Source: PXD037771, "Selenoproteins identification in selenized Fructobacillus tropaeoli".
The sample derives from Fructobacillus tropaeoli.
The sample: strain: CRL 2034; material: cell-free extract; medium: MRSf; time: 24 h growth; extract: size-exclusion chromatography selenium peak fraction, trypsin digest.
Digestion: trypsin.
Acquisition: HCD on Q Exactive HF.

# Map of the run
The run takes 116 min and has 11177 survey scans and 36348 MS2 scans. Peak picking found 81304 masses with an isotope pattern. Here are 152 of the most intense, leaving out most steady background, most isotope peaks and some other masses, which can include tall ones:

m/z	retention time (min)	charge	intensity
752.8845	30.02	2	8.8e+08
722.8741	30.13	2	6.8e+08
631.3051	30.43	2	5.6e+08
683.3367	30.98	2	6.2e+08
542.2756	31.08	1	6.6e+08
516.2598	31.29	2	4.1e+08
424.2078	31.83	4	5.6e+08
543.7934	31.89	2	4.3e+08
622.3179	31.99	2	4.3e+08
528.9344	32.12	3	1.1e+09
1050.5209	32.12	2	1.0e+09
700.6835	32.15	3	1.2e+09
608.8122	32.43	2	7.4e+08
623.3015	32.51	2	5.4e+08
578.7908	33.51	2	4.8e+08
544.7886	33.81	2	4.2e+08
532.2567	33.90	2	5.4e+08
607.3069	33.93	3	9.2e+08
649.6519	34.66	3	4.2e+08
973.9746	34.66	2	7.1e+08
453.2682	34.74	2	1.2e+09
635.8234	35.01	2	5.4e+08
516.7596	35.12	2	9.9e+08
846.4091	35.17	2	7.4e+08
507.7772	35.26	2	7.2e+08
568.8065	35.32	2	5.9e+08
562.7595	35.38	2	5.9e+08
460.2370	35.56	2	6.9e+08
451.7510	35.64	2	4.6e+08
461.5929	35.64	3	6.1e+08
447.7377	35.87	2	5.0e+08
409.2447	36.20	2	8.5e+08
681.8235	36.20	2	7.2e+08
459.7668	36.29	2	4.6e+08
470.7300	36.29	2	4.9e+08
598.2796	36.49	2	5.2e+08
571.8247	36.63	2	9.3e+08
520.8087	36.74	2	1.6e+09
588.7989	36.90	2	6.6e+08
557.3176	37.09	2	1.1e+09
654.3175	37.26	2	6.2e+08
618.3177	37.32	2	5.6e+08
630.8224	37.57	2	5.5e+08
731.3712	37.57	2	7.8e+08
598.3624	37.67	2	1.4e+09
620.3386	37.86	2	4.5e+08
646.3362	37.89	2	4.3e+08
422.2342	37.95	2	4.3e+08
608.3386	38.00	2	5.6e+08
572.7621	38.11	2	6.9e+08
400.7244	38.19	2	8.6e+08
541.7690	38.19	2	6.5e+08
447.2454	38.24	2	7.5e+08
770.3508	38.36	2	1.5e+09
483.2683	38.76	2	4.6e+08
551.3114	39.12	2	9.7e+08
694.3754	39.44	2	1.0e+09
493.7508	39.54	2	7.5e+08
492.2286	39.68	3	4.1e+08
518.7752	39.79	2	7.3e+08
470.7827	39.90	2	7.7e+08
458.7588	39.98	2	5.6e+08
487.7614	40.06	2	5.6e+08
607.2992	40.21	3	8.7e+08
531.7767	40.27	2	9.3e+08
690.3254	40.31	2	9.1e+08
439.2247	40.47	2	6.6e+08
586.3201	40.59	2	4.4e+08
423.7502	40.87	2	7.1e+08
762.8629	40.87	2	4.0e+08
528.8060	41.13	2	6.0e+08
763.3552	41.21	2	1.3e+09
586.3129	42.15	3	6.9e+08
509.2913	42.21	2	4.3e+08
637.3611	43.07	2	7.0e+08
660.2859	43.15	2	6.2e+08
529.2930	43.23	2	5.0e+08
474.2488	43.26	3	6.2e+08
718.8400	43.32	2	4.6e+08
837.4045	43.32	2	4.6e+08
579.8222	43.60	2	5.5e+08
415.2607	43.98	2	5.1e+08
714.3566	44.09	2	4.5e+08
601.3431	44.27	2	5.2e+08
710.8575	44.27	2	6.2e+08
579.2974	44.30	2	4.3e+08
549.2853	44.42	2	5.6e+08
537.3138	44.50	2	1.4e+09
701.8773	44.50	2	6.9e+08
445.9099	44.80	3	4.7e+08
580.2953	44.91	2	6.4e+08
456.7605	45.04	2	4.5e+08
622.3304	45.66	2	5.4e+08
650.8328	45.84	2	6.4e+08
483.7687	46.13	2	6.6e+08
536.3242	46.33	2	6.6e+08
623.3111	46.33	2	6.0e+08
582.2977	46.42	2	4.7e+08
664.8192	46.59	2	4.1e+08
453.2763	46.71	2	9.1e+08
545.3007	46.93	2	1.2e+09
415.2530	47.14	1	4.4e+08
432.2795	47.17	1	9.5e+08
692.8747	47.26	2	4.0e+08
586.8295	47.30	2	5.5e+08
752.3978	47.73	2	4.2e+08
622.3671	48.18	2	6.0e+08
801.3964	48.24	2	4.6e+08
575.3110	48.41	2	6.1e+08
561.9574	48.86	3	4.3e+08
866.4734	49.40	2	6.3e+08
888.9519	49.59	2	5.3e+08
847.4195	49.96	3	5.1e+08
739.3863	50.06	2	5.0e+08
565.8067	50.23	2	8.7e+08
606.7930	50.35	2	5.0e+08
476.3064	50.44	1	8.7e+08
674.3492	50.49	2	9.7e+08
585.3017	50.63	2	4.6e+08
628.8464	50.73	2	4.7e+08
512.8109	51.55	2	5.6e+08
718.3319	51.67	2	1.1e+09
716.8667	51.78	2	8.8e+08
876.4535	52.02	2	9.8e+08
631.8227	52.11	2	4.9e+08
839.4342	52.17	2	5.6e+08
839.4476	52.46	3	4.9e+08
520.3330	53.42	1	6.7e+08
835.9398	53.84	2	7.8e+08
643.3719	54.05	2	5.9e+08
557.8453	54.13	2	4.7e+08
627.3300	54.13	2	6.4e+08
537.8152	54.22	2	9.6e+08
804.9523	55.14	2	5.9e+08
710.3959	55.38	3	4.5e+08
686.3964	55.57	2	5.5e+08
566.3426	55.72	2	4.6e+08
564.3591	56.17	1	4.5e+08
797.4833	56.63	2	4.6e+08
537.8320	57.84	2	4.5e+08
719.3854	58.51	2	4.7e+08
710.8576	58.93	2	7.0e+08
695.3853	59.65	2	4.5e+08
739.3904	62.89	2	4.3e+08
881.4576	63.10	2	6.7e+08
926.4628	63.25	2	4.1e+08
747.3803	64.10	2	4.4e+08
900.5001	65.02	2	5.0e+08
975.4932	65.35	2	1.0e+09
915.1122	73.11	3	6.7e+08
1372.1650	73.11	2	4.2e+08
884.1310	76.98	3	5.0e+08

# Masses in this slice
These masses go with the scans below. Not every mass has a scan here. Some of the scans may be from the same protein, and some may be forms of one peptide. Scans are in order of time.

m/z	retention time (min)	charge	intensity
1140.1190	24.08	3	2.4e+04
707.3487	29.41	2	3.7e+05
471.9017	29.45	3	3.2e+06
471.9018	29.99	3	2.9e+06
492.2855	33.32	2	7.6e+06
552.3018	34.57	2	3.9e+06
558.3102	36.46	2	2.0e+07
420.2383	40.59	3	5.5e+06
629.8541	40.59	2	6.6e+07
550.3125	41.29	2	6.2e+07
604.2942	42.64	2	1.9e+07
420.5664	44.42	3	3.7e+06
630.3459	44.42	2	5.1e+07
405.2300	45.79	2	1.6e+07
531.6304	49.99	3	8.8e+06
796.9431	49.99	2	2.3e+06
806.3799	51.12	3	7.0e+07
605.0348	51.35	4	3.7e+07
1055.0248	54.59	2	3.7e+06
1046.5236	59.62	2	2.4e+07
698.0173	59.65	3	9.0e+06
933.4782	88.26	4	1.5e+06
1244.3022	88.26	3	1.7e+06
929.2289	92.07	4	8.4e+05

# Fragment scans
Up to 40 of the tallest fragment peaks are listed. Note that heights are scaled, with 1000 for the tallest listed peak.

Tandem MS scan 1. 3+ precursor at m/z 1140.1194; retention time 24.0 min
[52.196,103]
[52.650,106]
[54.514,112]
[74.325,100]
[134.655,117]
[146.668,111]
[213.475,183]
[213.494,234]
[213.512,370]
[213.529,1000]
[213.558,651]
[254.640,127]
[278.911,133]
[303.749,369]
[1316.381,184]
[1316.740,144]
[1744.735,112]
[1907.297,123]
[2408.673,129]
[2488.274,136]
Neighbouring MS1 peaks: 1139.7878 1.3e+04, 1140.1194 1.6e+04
Peaks accounted for: none made
Peptide matches: not identified

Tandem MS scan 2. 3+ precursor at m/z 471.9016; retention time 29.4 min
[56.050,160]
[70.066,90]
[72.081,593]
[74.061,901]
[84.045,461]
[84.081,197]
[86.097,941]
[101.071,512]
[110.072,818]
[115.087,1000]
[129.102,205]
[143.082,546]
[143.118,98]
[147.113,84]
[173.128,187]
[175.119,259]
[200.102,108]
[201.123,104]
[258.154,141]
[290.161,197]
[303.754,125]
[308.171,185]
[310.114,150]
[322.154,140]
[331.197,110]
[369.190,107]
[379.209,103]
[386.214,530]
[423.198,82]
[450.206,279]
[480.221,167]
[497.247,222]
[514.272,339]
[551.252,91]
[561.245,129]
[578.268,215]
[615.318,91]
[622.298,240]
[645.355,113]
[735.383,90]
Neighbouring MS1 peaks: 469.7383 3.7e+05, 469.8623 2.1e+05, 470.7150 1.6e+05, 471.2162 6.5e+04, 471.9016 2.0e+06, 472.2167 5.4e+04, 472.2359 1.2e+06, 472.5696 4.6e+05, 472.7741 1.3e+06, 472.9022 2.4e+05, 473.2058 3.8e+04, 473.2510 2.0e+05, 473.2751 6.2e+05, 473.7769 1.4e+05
Peaks accounted for: 175.12 is y1 +R, 322.15 is y2 +M(+15.99), 450.21 is y3 +Q, 578.27 is y4 +Q, 551.25 is y9(2+), 143.08 is b2 +AA, 200.10 is b3 +G, 622.30 is b7, 735.38 is b8 +L, 258.15 is y2-CH4SO, 386.21 is y3-CH4SO, 514.27 is y4-CH4SO, 561.25 is y4-NH3, 615.32 is y5-CH4SO, 115.09 is a2, 308.17 is internal GLH, 310.11 is internal HGD, 379.21 is internal AGLH, 423.20 is internal LHGD, 74.06 is imm. T, 84.05 is imm. Q-NH3, 86.10 is imm. L/I, 101.07 is imm. Q, 110.07 is imm. H
Peptide matches:
- AAGLHGDLTQQM(+15.99)R (confidence 99%)

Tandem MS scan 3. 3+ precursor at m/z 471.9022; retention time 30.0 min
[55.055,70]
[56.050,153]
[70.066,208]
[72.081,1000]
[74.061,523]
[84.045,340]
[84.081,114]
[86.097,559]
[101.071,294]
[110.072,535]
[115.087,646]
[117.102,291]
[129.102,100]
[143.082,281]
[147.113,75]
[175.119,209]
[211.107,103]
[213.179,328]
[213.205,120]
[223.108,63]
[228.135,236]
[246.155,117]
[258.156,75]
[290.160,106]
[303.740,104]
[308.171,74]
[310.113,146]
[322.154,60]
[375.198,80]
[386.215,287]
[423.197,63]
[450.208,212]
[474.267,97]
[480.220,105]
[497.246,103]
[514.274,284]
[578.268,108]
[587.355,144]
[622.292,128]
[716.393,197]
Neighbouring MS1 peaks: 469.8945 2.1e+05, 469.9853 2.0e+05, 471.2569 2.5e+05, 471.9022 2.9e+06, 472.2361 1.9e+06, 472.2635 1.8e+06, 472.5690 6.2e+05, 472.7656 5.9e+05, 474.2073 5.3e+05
Same precursor as scan 2. Shared peaks include that scan's b2, b7, y1, y2, y3 and y4.
Peaks accounted for: 175.12 is y1 +R, 322.15 is y2 +M(+15.99), 450.21 is y3 +Q, 578.27 is y4 +Q, 143.08 is b2 +AA, 622.29 is b7, 258.16 is y2-CH4SO, 386.22 is y3-CH4SO, 514.27 is y4-CH4SO, 115.09 is a2, 308.17 is internal GLH, 310.11 is internal HGD, 423.20 is internal LHGD, 74.06 is imm. T, 84.05 is imm. Q-NH3, 86.10 is imm. L/I, 101.07 is imm. Q, 110.07 is imm. H
Peptide matches:
- AAGLHGDLTQQM(+15.99)R (confidence 99%)

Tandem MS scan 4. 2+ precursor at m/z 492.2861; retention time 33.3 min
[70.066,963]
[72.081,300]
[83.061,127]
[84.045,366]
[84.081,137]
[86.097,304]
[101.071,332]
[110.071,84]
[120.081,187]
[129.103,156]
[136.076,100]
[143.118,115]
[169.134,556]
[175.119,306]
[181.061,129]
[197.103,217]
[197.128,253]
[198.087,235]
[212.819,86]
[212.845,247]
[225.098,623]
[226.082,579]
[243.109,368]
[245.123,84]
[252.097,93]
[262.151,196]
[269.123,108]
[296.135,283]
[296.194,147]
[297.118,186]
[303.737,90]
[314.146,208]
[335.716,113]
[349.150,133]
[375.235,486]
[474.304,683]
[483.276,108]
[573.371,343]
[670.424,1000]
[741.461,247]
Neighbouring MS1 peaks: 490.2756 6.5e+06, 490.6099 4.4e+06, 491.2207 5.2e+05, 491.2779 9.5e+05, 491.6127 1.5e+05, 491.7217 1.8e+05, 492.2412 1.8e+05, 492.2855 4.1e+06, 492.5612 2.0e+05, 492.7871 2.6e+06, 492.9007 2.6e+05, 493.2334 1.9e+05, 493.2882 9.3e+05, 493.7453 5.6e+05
Peaks accounted for: 175.12 is y1 +R, 262.15 is y2 +S, 375.24 is y3 +L, 474.30 is y4 +V, 573.37 is y5 +V, 670.42 is y6 +P, 335.72 is y6(2+), 741.46 is y7 +A, 243.11 is b2 +QN, 314.15 is b3 +A, 245.12 is y2-NH3, 225.10 is b2-H2O, 226.08 is b2-NH3, 296.14 is b3-H2O, 297.12 is b3-NH3, 101.07 is a1, 483.28 is prec-H2O(2+), 169.13 is internal PV-CO, 197.13 is internal PV, 70.07 is imm. P, 72.08 is imm. V, 84.05 is imm. Q-NH3, 86.10 is imm. L/I
Peptide matches:
- QNAPVVLSR (confidence 99%)

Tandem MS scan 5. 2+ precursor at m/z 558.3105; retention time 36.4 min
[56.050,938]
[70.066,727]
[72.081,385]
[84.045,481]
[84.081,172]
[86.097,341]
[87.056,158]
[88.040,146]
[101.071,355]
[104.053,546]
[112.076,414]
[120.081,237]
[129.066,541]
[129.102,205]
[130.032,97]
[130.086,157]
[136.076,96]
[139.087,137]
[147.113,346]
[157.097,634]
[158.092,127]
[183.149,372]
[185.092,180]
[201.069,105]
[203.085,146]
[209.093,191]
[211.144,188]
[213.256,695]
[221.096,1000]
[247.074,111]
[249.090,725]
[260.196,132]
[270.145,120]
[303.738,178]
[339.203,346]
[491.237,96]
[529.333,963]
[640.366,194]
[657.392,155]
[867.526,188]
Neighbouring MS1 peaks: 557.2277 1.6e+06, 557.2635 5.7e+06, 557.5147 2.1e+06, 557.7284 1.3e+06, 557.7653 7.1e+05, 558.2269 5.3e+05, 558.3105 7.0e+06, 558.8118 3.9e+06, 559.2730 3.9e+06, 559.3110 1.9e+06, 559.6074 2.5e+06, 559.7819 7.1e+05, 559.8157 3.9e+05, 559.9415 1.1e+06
Peaks accounted for: 147.11 is y1 +K, 260.20 is y2 +L, 529.33 is y5 +PAT, 657.39 is y6 +Q, 867.53 is y8 +PL, 249.09 is b2 +M(+15.99)T, 129.10 is y1-H2O, 130.09 is y1-NH3, 640.37 is y6-NH3, 185.09 is b2-CH4SO, 221.10 is a2, 183.15 is internal PL-CO, 211.14 is internal PL, 270.15 is internal PAT, 339.20 is internal PLQ, 70.07 is imm. P, 84.05 is imm. Q-NH3, 84.08 is imm. K-NH3, 86.10 is imm. L/I, 101.07 is imm. Q, 104.05 is imm. M
Peptide matches:
- M(+15.99)TPLQPATLK (confidence 99%)

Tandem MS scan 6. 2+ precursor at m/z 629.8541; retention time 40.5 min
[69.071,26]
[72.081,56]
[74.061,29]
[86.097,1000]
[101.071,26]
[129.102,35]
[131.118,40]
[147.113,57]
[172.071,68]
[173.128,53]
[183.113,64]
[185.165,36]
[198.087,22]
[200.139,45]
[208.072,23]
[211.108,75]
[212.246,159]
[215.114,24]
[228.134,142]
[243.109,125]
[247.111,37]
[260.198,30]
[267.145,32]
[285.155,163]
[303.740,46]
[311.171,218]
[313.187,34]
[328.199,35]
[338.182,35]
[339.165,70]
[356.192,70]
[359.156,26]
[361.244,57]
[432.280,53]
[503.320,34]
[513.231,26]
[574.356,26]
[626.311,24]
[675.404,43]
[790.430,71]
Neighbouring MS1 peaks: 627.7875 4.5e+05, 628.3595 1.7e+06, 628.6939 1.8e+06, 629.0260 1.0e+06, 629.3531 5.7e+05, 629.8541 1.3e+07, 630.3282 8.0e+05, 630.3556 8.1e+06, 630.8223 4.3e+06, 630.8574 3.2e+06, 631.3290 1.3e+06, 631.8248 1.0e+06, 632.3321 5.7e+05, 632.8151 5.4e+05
Peaks accounted for: 147.11 is y1 +K, 260.20 is y2 +I, 361.24 is y3 +T, 432.28 is y4 +A, 503.32 is y5 +A, 574.36 is y6 +A, 675.40 is y7 +T, 790.43 is y8 +D, 228.13 is b2 +IN, 285.16 is b3 +G, 356.19 is b4 +A, 129.10 is y1-H2O, 211.11 is b2-NH3, 267.15 is b3-H2O, 338.18 is b4-H2O, 339.17 is b4-NH3, 200.14 is a2, 328.20 is a4, 172.07 is internal NG, 243.11 is internal NGA, 359.16 is internal DTAA, 74.06 is imm. T, 86.10 is imm. L/I
Peptide matches:
- INGAIDTAAATIK (confidence 99%)

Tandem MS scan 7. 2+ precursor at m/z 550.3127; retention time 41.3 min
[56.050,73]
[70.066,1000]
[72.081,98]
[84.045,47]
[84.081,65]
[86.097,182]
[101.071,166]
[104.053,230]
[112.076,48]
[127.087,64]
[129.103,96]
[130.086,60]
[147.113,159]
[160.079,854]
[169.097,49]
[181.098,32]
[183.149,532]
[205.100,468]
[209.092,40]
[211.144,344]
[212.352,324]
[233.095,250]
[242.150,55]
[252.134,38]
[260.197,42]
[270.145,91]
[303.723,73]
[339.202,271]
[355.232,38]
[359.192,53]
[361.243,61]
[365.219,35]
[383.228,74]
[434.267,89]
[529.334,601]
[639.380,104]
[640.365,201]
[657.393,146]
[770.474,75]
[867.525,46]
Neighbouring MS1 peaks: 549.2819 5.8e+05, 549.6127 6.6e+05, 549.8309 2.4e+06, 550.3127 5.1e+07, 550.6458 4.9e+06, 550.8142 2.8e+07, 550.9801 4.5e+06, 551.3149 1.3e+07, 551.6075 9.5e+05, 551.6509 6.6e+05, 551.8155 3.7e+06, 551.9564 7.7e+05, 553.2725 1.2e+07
Relative to scan 5, the neutral mass is about 16.00 Da lighter. Recurring here: scan 5's y1, y2, y5, y6 and y8. Shifted by that mass: scan 5's b2 to 233.10.
Peaks accounted for: 147.11 is y1 +K, 260.20 is y2 +L, 361.24 is y3 +T, 529.33 is y5 +PA, 657.39 is y6 +Q, 770.47 is y7 +L, 867.53 is y8 +P, 434.27 is y8(2+), 233.10 is b2 +MT, 129.10 is y1-H2O, 130.09 is y1-NH3, 639.38 is y6-H2O, 640.37 is y6-NH3, 205.10 is a2, 169.10 is internal PA, 183.15 is internal PL-CO, 211.14 is internal PL, 242.15 is internal LQ, 252.13 is internal PAT-H2O, 270.15 is internal PAT, 339.20 is internal PLQ, 383.23 is internal PATL, 70.07 is imm. P, 84.05 is imm. Q-NH3, 84.08 is imm. K-NH3, 86.10 is imm. L/I, 101.07 is imm. Q, 104.05 is imm. M
Peptide matches:
- MTPLQPATLK (confidence 99%)

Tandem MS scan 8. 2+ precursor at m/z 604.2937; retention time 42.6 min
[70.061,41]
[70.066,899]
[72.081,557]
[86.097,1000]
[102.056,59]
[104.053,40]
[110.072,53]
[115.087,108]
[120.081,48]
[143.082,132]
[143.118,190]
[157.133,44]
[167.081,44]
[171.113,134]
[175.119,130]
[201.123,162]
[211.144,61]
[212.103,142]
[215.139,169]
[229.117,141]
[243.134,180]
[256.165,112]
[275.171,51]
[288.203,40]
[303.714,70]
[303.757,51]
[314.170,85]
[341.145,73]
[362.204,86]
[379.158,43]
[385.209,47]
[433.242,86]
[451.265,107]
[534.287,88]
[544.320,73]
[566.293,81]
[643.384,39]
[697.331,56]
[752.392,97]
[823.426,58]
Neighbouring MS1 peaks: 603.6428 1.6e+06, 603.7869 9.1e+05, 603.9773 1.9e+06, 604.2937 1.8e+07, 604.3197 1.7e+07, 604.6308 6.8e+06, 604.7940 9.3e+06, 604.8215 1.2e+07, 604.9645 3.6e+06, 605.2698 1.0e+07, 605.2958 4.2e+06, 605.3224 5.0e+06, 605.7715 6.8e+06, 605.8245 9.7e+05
Peaks accounted for: 175.12 is y1 +R, 288.20 is y2 +L, 451.27 is y3 +Y, 566.29 is y4 +D, 697.33 is y5 +M, 171.11 is b2 +VA, 143.12 is a2, 212.10 is internal PN, 341.15 is internal PNE, 70.07 is imm. P, 72.08 is imm. V, 86.10 is imm. L/I, 102.06 is imm. E, 104.05 is imm. M
Peptide matches:
- VAPNEMDYLR (confidence 85%)

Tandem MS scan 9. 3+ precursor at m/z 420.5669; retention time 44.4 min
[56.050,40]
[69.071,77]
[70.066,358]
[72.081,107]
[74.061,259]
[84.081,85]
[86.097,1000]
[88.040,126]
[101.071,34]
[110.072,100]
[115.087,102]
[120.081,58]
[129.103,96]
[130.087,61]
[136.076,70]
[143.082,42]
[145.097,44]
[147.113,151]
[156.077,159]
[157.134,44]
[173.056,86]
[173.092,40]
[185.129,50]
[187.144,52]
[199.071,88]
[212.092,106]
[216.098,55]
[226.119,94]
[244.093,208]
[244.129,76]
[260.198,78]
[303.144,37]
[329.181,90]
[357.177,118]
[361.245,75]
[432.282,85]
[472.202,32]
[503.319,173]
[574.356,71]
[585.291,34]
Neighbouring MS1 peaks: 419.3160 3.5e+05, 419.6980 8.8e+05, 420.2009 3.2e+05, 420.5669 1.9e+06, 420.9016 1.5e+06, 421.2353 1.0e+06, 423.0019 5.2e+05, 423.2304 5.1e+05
Relative to scan 6, this peptide measures about 0.99 Da heavier. Recurring here: that scan's y1, y2, y3, y4, y5 and y6. Shifted by that mass: scan 6's b4 to 357.18.
Peaks accounted for: 147.11 is y1 +K, 74.06 is y1(2+), 260.20 is y2 +I, 361.25 is y3 +T, 432.28 is y4 +A, 503.32 is y5 +A, 574.36 is y6 +A, 357.18 is b4, 585.29 is b6 +ID, 129.10 is y1-H2O, 130.09 is y1-NH3, 212.09 is b2-NH3, 329.18 is a4, 115.09 is internal AA-CO, 143.08 is internal AA, 145.10 is internal TA-CO, 157.13 is internal AI-CO, 173.06 is internal N(+0.98)G, 173.09 is internal TA, 185.13 is internal AI, 226.12 is internal TAA-H2O, 244.09 is internal N(+0.98)GA, 244.13 is internal TAA, 84.08 is imm. K-NH3, 86.10 is imm. L/I, 88.04 is imm. D
Peptide matches:
- IN(+0.98)GAIDTAAATIK (confidence 95%)

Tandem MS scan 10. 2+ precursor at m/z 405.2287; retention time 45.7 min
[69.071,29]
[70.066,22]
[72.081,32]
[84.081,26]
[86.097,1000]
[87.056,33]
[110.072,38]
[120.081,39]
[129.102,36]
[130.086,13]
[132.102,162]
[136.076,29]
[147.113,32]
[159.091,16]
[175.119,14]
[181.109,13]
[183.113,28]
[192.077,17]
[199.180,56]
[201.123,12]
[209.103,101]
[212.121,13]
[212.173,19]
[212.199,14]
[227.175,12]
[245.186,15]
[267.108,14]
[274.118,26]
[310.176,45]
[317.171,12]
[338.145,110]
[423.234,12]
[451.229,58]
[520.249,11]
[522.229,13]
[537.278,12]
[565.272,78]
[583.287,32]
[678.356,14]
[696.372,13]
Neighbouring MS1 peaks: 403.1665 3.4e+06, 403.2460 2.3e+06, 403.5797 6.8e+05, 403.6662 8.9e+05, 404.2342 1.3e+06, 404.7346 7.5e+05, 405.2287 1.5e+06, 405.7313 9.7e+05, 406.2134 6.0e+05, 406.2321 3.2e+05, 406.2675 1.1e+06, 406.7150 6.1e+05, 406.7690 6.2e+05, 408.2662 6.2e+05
Peaks accounted for: 132.10 is y1 +L, 245.19 is y2 +L, 209.10 is b2 +AH, 338.15 is b3 +E, 451.23 is b4 +I, 565.27 is b5 +N, 678.36 is b6 +L, 227.18 is y2-H2O, 181.11 is a2, 423.23 is a4, 537.28 is a5, 267.11 is internal HE, 86.10 is imm. L/I, 87.06 is imm. N, 110.07 is imm. H
Peptide matches:
- AHEINLL (confidence 95%)

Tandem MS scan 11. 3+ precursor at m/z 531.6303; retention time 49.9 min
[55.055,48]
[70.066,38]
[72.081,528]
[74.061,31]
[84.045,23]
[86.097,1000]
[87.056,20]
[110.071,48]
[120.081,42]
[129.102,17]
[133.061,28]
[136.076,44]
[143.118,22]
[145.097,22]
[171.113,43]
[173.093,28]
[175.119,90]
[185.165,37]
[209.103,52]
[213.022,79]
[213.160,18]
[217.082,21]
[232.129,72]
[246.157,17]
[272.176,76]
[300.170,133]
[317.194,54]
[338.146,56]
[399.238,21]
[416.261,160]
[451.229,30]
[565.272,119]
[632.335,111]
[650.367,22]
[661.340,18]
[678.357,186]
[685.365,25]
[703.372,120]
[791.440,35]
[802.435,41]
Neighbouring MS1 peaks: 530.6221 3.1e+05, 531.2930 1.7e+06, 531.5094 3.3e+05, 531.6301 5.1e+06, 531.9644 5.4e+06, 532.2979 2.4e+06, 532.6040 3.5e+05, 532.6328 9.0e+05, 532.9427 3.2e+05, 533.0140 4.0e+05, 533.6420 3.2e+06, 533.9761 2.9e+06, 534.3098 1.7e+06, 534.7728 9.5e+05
Against scan 10, this peptide measures about 783.43 Da heavier. Shared peaks include scan 10's b2, b3, b4, b5 and b6.
Peaks accounted for: 175.12 is y1 +R, 246.16 is y2 +A, 317.19 is y3 +A, 416.26 is y4 +V, 632.34 is y6 +TD, 703.37 is y7 +A, 802.44 is y8 +V, 209.10 is b2 +AH, 338.15 is b3 +E, 451.23 is b4 +I, 565.27 is b5 +N, 678.36 is b6 +L, 791.44 is b7 +L, 300.17 is y3-NH3, 399.24 is y4-NH3, 685.37 is y7-H2O, 143.12 is internal VA-CO, 145.10 is internal AT-CO, 171.11 is internal VA, 173.09 is internal AT, 185.17 is internal LV-CO, 213.16 is internal LV, 217.08 is internal TD, 72.08 is imm. V, 74.06 is imm. T, 84.05 is imm. E-H2O, 86.10 is imm. L/I, 87.06 is imm. N, 110.07 is imm. H
Peptide matches:
- AHEINLLVATDVAAR (confidence 99%)

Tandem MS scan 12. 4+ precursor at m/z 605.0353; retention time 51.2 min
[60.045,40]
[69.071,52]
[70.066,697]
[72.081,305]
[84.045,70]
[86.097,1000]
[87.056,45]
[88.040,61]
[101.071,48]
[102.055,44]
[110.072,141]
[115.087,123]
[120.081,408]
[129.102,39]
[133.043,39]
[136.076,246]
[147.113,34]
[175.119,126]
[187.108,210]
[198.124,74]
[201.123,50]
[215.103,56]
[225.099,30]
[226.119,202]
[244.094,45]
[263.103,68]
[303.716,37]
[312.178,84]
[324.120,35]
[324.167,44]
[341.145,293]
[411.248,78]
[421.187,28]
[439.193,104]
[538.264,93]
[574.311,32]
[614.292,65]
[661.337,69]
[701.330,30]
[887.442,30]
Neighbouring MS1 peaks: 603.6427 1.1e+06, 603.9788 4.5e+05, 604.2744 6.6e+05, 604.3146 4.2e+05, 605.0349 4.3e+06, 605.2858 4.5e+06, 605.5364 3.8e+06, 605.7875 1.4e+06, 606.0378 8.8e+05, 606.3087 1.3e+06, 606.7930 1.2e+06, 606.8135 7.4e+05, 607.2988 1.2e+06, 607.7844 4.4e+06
Peaks accounted for: 175.12 is y1 +R, 312.18 is y2 +H, 411.25 is y3 +V, 574.31 is y4 +Y, 661.34 is y5 +S, 887.44 is y7 +PE, 614.29 is y10(2+) +PQD, 215.10 is b2 +DV, 439.19 is b4 +SH, 538.26 is b5 +V, 701.33 is b6 +Y, 421.19 is b4-H2O, 88.04 is a1, 187.11 is a2, 198.12 is internal PQ-CO, 225.10 is internal SH, 226.12 is internal PQ, 244.09 is internal QD, 263.10 is internal FD, 324.17 is internal VSH, 341.15 is internal PQD, 60.05 is imm. S, 70.07 is imm. P, 72.08 is imm. V, 84.05 is imm. E-H2O, 86.10 is imm. L/I, 87.06 is imm. N, 101.07 is imm. Q, 102.06 is imm. E, 110.07 is imm. H, 120.08 is imm. F, 136.08 is imm. Y
Peptide matches:
- DVSHVYNFDIPQDPESYVHR (confidence 99%)

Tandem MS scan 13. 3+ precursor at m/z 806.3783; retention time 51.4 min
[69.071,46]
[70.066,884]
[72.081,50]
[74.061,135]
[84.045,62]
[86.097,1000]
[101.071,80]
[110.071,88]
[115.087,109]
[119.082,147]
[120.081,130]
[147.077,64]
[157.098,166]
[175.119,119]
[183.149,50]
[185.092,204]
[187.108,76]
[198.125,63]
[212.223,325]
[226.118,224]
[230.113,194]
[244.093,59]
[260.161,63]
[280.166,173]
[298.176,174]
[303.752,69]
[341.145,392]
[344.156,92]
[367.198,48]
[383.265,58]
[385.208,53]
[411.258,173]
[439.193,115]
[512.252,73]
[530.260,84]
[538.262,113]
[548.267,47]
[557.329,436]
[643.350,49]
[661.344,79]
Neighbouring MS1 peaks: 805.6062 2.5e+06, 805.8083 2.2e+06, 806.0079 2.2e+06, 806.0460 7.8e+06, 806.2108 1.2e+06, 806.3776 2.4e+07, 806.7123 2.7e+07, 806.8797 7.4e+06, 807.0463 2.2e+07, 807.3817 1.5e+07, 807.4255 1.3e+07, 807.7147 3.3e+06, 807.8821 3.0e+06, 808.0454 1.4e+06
Same neutral mass as scan 12, at another charge and at about the same time. Recurring here: that scan's b4, b5, y1 and y5.
Peaks accounted for: 175.12 is y1 +R, 661.34 is y5, 439.19 is b4, 538.26 is b5 +V, 187.11 is a2, 198.13 is internal PQ-CO, 226.12 is internal PQ, 244.09 is internal QD, 341.15 is internal PQD, 70.07 is imm. P, 72.08 is imm. V, 84.05 is imm. E-H2O, 86.10 is imm. L/I, 101.07 is imm. Q, 110.07 is imm. H, 120.08 is imm. F
Peptide matches:
- DVSHVYNFDIPQDPESYVHR (confidence 60%)

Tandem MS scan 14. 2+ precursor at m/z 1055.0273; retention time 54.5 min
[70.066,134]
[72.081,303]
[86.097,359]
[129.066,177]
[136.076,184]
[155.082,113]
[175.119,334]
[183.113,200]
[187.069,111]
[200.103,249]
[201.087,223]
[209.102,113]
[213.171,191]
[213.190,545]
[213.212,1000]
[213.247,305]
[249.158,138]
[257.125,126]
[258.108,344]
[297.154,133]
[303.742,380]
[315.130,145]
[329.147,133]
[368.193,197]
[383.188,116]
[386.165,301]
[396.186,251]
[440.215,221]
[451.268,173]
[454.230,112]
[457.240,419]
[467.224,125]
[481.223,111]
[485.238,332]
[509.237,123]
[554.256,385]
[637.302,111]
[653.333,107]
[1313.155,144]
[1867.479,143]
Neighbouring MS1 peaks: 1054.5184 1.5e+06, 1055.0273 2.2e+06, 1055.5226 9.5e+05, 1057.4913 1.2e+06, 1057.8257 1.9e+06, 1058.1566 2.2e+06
Peaks accounted for: 175.12 is y1 +R, 451.27 is y3 +YL, 129.07 is b2 +AG, 200.10 is b3 +A, 329.15 is b4 +E, 386.17 is b5 +G, 485.24 is b6 +V, 467.22 is b6-H2O, 554.26 is b7-H2O, 653.33 is b8-H2O, 457.24 is a6, 258.11 is internal GAE, 315.13 is internal GAEG, 70.07 is imm. P, 72.08 is imm. V, 86.10 is imm. L/I, 136.08 is imm. Y
Peptide matches:
- AGAEGVSVTLVAPNEM(+15.99)DYLR picked at isotope +1 (confidence 70%)

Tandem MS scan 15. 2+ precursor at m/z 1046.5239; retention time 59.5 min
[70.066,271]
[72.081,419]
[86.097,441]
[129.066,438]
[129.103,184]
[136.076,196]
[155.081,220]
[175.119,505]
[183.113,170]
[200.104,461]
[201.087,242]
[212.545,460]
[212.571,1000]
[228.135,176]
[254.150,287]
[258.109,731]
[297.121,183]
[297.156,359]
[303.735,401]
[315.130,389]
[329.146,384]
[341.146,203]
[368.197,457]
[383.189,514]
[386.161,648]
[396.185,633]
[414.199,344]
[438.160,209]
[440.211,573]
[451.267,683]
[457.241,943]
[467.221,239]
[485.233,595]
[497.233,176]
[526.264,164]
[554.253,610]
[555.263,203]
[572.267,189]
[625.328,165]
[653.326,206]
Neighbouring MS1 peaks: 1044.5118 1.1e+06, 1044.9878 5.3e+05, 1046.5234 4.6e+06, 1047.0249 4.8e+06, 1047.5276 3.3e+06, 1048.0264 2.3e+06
Peaks accounted for: 175.12 is y1 +R, 451.27 is y3 +YL, 129.07 is b2 +AG, 200.10 is b3 +A, 329.15 is b4 +E, 386.16 is b5 +G, 485.23 is b6 +V, 572.27 is b7 +S, 467.22 is b6-H2O, 554.25 is b7-H2O, 653.33 is b8-H2O, 457.24 is a6, 201.09 is internal AE, 258.11 is internal GAE, 315.13 is internal GAEG, 341.15 is internal PNE, 70.07 is imm. P, 72.08 is imm. V, 86.10 is imm. L/I, 136.08 is imm. Y
Peptide matches:
- AGAEGVSVTLVAPNEMDYLR (confidence 90%)

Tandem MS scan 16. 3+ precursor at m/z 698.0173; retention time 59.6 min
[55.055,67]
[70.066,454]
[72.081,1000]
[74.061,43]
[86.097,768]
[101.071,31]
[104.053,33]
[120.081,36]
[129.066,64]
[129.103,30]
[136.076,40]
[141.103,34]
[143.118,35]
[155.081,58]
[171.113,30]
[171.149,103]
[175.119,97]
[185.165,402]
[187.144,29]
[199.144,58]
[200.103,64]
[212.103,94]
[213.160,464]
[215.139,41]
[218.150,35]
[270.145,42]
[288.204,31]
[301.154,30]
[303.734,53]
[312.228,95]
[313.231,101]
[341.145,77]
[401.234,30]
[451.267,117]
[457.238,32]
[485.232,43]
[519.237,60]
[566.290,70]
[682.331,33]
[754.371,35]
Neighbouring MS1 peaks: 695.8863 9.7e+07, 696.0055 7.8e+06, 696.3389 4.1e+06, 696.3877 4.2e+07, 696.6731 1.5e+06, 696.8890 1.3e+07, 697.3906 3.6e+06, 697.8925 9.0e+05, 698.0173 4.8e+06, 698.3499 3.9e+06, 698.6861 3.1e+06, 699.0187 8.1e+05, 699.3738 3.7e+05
The same neutral mass as scan 15, in a different charge state and at about the same time. The peaks in common include that scan's b2, b3, b6, y1 and y3.
Peaks accounted for: 175.12 is y1 +R, 288.20 is y2 +L, 451.27 is y3 +Y, 566.29 is y4 +D, 519.24 is y8(2+), 129.07 is b2 +AG, 200.10 is b3 +A, 485.23 is b6 +EGV, 754.37 is b9-H2O, 101.07 is a2, 457.24 is a6, 143.12 is internal VA-CO, 171.11 is internal VA, 185.17 is internal LV-CO, 187.14 is internal TL-CO, 212.10 is internal PN, 213.16 is internal LV, 215.14 is internal TL, 341.15 is internal PNE, 70.07 is imm. P, 72.08 is imm. V, 74.06 is imm. T, 86.10 is imm. L/I, 104.05 is imm. M, 136.08 is imm. Y
Peptide matches:
- AGAEGVSVTLVAPNEMDYLR (confidence 90%)

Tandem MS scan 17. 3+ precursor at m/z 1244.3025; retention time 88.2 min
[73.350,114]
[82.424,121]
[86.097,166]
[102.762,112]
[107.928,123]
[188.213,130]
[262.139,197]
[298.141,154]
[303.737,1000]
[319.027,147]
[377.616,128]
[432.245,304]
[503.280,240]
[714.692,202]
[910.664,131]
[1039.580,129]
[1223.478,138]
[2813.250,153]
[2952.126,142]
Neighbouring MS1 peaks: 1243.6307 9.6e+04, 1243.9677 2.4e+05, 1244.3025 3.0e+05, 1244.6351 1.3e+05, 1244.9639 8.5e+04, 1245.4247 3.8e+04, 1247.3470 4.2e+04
Peaks accounted for: 262.14 is y2 +DK, 432.25 is y4 +GL, 503.28 is y5 +A, 298.14 is internal PAE, 86.10 is imm. L/I
Peptide matches:
- GLNPAELQDQVNQM(+15.99)TSQFTAEQLAAGLLAAVAGLDK picked at isotope +2 (confidence 55%)

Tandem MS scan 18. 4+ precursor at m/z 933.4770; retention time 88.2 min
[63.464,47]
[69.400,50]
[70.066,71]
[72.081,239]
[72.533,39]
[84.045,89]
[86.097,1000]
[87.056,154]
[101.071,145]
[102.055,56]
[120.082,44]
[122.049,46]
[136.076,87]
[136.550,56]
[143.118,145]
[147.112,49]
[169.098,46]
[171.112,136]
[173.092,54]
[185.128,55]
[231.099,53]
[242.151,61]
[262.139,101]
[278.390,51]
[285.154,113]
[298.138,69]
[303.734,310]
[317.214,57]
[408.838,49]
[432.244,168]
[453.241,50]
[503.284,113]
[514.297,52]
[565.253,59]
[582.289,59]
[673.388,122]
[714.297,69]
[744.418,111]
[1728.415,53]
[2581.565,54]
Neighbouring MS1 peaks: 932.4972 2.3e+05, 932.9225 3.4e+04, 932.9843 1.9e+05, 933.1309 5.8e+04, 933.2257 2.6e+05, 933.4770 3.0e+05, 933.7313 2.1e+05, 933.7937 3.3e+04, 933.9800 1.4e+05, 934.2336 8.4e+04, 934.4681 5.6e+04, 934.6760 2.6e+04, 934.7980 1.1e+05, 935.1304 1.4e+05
Peaks accounted for: 147.11 is y1 +K, 262.14 is y2 +D, 432.24 is y4 +GL, 503.28 is y5 +A, 673.39 is y7 +AV, 744.42 is y8 +A, 171.11 is b2 +GL, 285.15 is b3 +N, 453.24 is b5 +PA, 582.29 is b6 +E, 565.25 is b6-NH3, 143.12 is a2, 169.10 is internal PA, 173.09 is internal TA, 185.13 is internal LA, 242.15 is internal LQ, 298.14 is internal PAE, 70.07 is imm. P, 72.08 is imm. V, 84.05 is imm. E-H2O, 86.10 is imm. L/I, 87.06 is imm. N, 101.07 is imm. Q, 102.06 is imm. E, 120.08 is imm. F
Peptide matches:
- GLNPAELQDQVNQM(+15.99)TSQFTAEQLAAGLLAAVAGLDK picked at isotope +2 (confidence 85%)

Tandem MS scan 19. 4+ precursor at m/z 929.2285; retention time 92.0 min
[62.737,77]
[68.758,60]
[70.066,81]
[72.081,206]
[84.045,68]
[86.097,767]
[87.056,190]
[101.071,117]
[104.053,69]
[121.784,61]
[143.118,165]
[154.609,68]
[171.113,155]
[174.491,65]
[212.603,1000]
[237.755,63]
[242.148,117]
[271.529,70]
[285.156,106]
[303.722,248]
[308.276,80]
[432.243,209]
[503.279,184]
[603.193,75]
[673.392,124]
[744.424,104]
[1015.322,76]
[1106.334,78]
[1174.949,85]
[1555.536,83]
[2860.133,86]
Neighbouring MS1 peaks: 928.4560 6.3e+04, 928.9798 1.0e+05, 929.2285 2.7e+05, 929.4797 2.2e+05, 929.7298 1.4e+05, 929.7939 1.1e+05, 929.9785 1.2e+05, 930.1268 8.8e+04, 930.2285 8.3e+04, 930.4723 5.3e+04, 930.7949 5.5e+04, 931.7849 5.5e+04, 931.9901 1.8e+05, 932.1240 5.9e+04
Peaks accounted for: 432.24 is y4, 503.28 is y5 +A, 673.39 is y7 +AV, 744.42 is y8 +A, 171.11 is b2 +GL, 285.16 is b3 +N, 143.12 is a2, 242.15 is internal LQ, 70.07 is imm. P, 72.08 is imm. V, 84.05 is imm. E-H2O, 86.10 is imm. L/I, 87.06 is imm. N, 101.07 is imm. Q, 104.05 is imm. M
Peptide matches:
- GLNPAELQDQVNQMTSQFTAEQLAAGLLAAVAGLDK picked at isotope +1 (confidence 55%)

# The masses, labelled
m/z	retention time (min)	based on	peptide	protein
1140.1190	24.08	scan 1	unassigned	-
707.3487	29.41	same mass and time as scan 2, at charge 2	AAGLHGDLTQQM(+15.99)R	Superfamily II DNA and RNA helicase (SrmB) (A0ABN9YUM9)
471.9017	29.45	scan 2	AAGLHGDLTQQM(+15.99)R	Superfamily II DNA and RNA helicase (SrmB) (A0ABN9YUM9)
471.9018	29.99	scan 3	AAGLHGDLTQQM(+15.99)R	Superfamily II DNA and RNA helicase (SrmB) (A0ABN9YUM9)
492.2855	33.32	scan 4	QNAPVVLSR	Superfamily II DNA and RNA helicase (SrmB) (A0ABN9YUM9)
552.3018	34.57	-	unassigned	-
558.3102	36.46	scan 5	M(+15.99)TPLQPATLK	Superfamily II DNA and RNA helicase (SrmB) (A0ABN9YUM9)
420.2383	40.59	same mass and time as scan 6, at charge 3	INGAIDTAAATIK	Superfamily II DNA and RNA helicase (SrmB) (A0ABN9YUM9)
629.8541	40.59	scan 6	INGAIDTAAATIK	Superfamily II DNA and RNA helicase (SrmB) (A0ABN9YUM9)
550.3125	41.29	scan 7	MTPLQPATLK	Superfamily II DNA and RNA helicase (SrmB) (A0ABN9YUM9)
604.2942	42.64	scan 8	VAPNEMDYLR	Superfamily II DNA and RNA helicase (SrmB) (A0ABN9YUM9)
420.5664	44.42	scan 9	IN(+0.98)GAIDTAAATIK	Superfamily II DNA and RNA helicase (SrmB) (A0ABN9YUM9)
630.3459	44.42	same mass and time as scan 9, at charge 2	IN(+0.98)GAIDTAAATIK	Superfamily II DNA and RNA helicase (SrmB) (A0ABN9YUM9)
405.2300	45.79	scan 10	AHEINLL	Superfamily II DNA and RNA helicase (SrmB) (A0ABN9YUM9)
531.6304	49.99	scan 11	AHEINLLVATDVAAR	Superfamily II DNA and RNA helicase (SrmB) (A0ABN9YUM9)
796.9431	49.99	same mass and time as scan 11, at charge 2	AHEINLLVATDVAAR	Superfamily II DNA and RNA helicase (SrmB) (A0ABN9YUM9)
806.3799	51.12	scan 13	DVSHVYNFDIPQDPESYVHR (uncertain)	Superfamily II DNA and RNA helicase (SrmB) (A0ABN9YUM9), if the peptide is right
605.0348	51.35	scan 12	DVSHVYNFDIPQDPESYVHR	Superfamily II DNA and RNA helicase (SrmB) (A0ABN9YUM9)
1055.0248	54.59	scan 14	AGAEGVSVTLVAPNEM(+15.99)DYLR picked at isotope +1 (uncertain)	Superfamily II DNA and RNA helicase (SrmB) (A0ABN9YUM9), if the peptide is right
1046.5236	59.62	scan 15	AGAEGVSVTLVAPNEMDYLR	Superfamily II DNA and RNA helicase (SrmB) (A0ABN9YUM9)
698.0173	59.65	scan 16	AGAEGVSVTLVAPNEMDYLR	Superfamily II DNA and RNA helicase (SrmB) (A0ABN9YUM9)
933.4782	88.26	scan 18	GLNPAELQDQVNQM(+15.99)TSQFTAEQLAAGLLAAVAGLDK picked at isotope +2	Superfamily II DNA and RNA helicase (SrmB) (A0ABN9YUM9)
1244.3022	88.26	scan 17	GLNPAELQDQVNQM(+15.99)TSQFTAEQLAAGLLAAVAGLDK picked at isotope +2 (uncertain)	Superfamily II DNA and RNA helicase (SrmB) (A0ABN9YUM9), if the peptide is right
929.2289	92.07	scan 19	GLNPAELQDQVNQMTSQFTAEQLAAGLLAAVAGLDK picked at isotope +1 (uncertain)	Superfamily II DNA and RNA helicase (SrmB) (A0ABN9YUM9), if the peptide is right

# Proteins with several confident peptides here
- Scans 2, 3, 4, 5, 6, 7, 8, 9, 10, 11, 12, 15, 16 and 18: 10 peptides of Superfamily II DNA and RNA helicase (SrmB) (R53137_KAKDMLNK_01056, A0ABN9YUM9). These scans cover residues 266-278, 287-301, 307-326, 333-352, 362-371 and 378-435 of its 520 residues. Scans 13, 14, 17 and 19 may belong here too.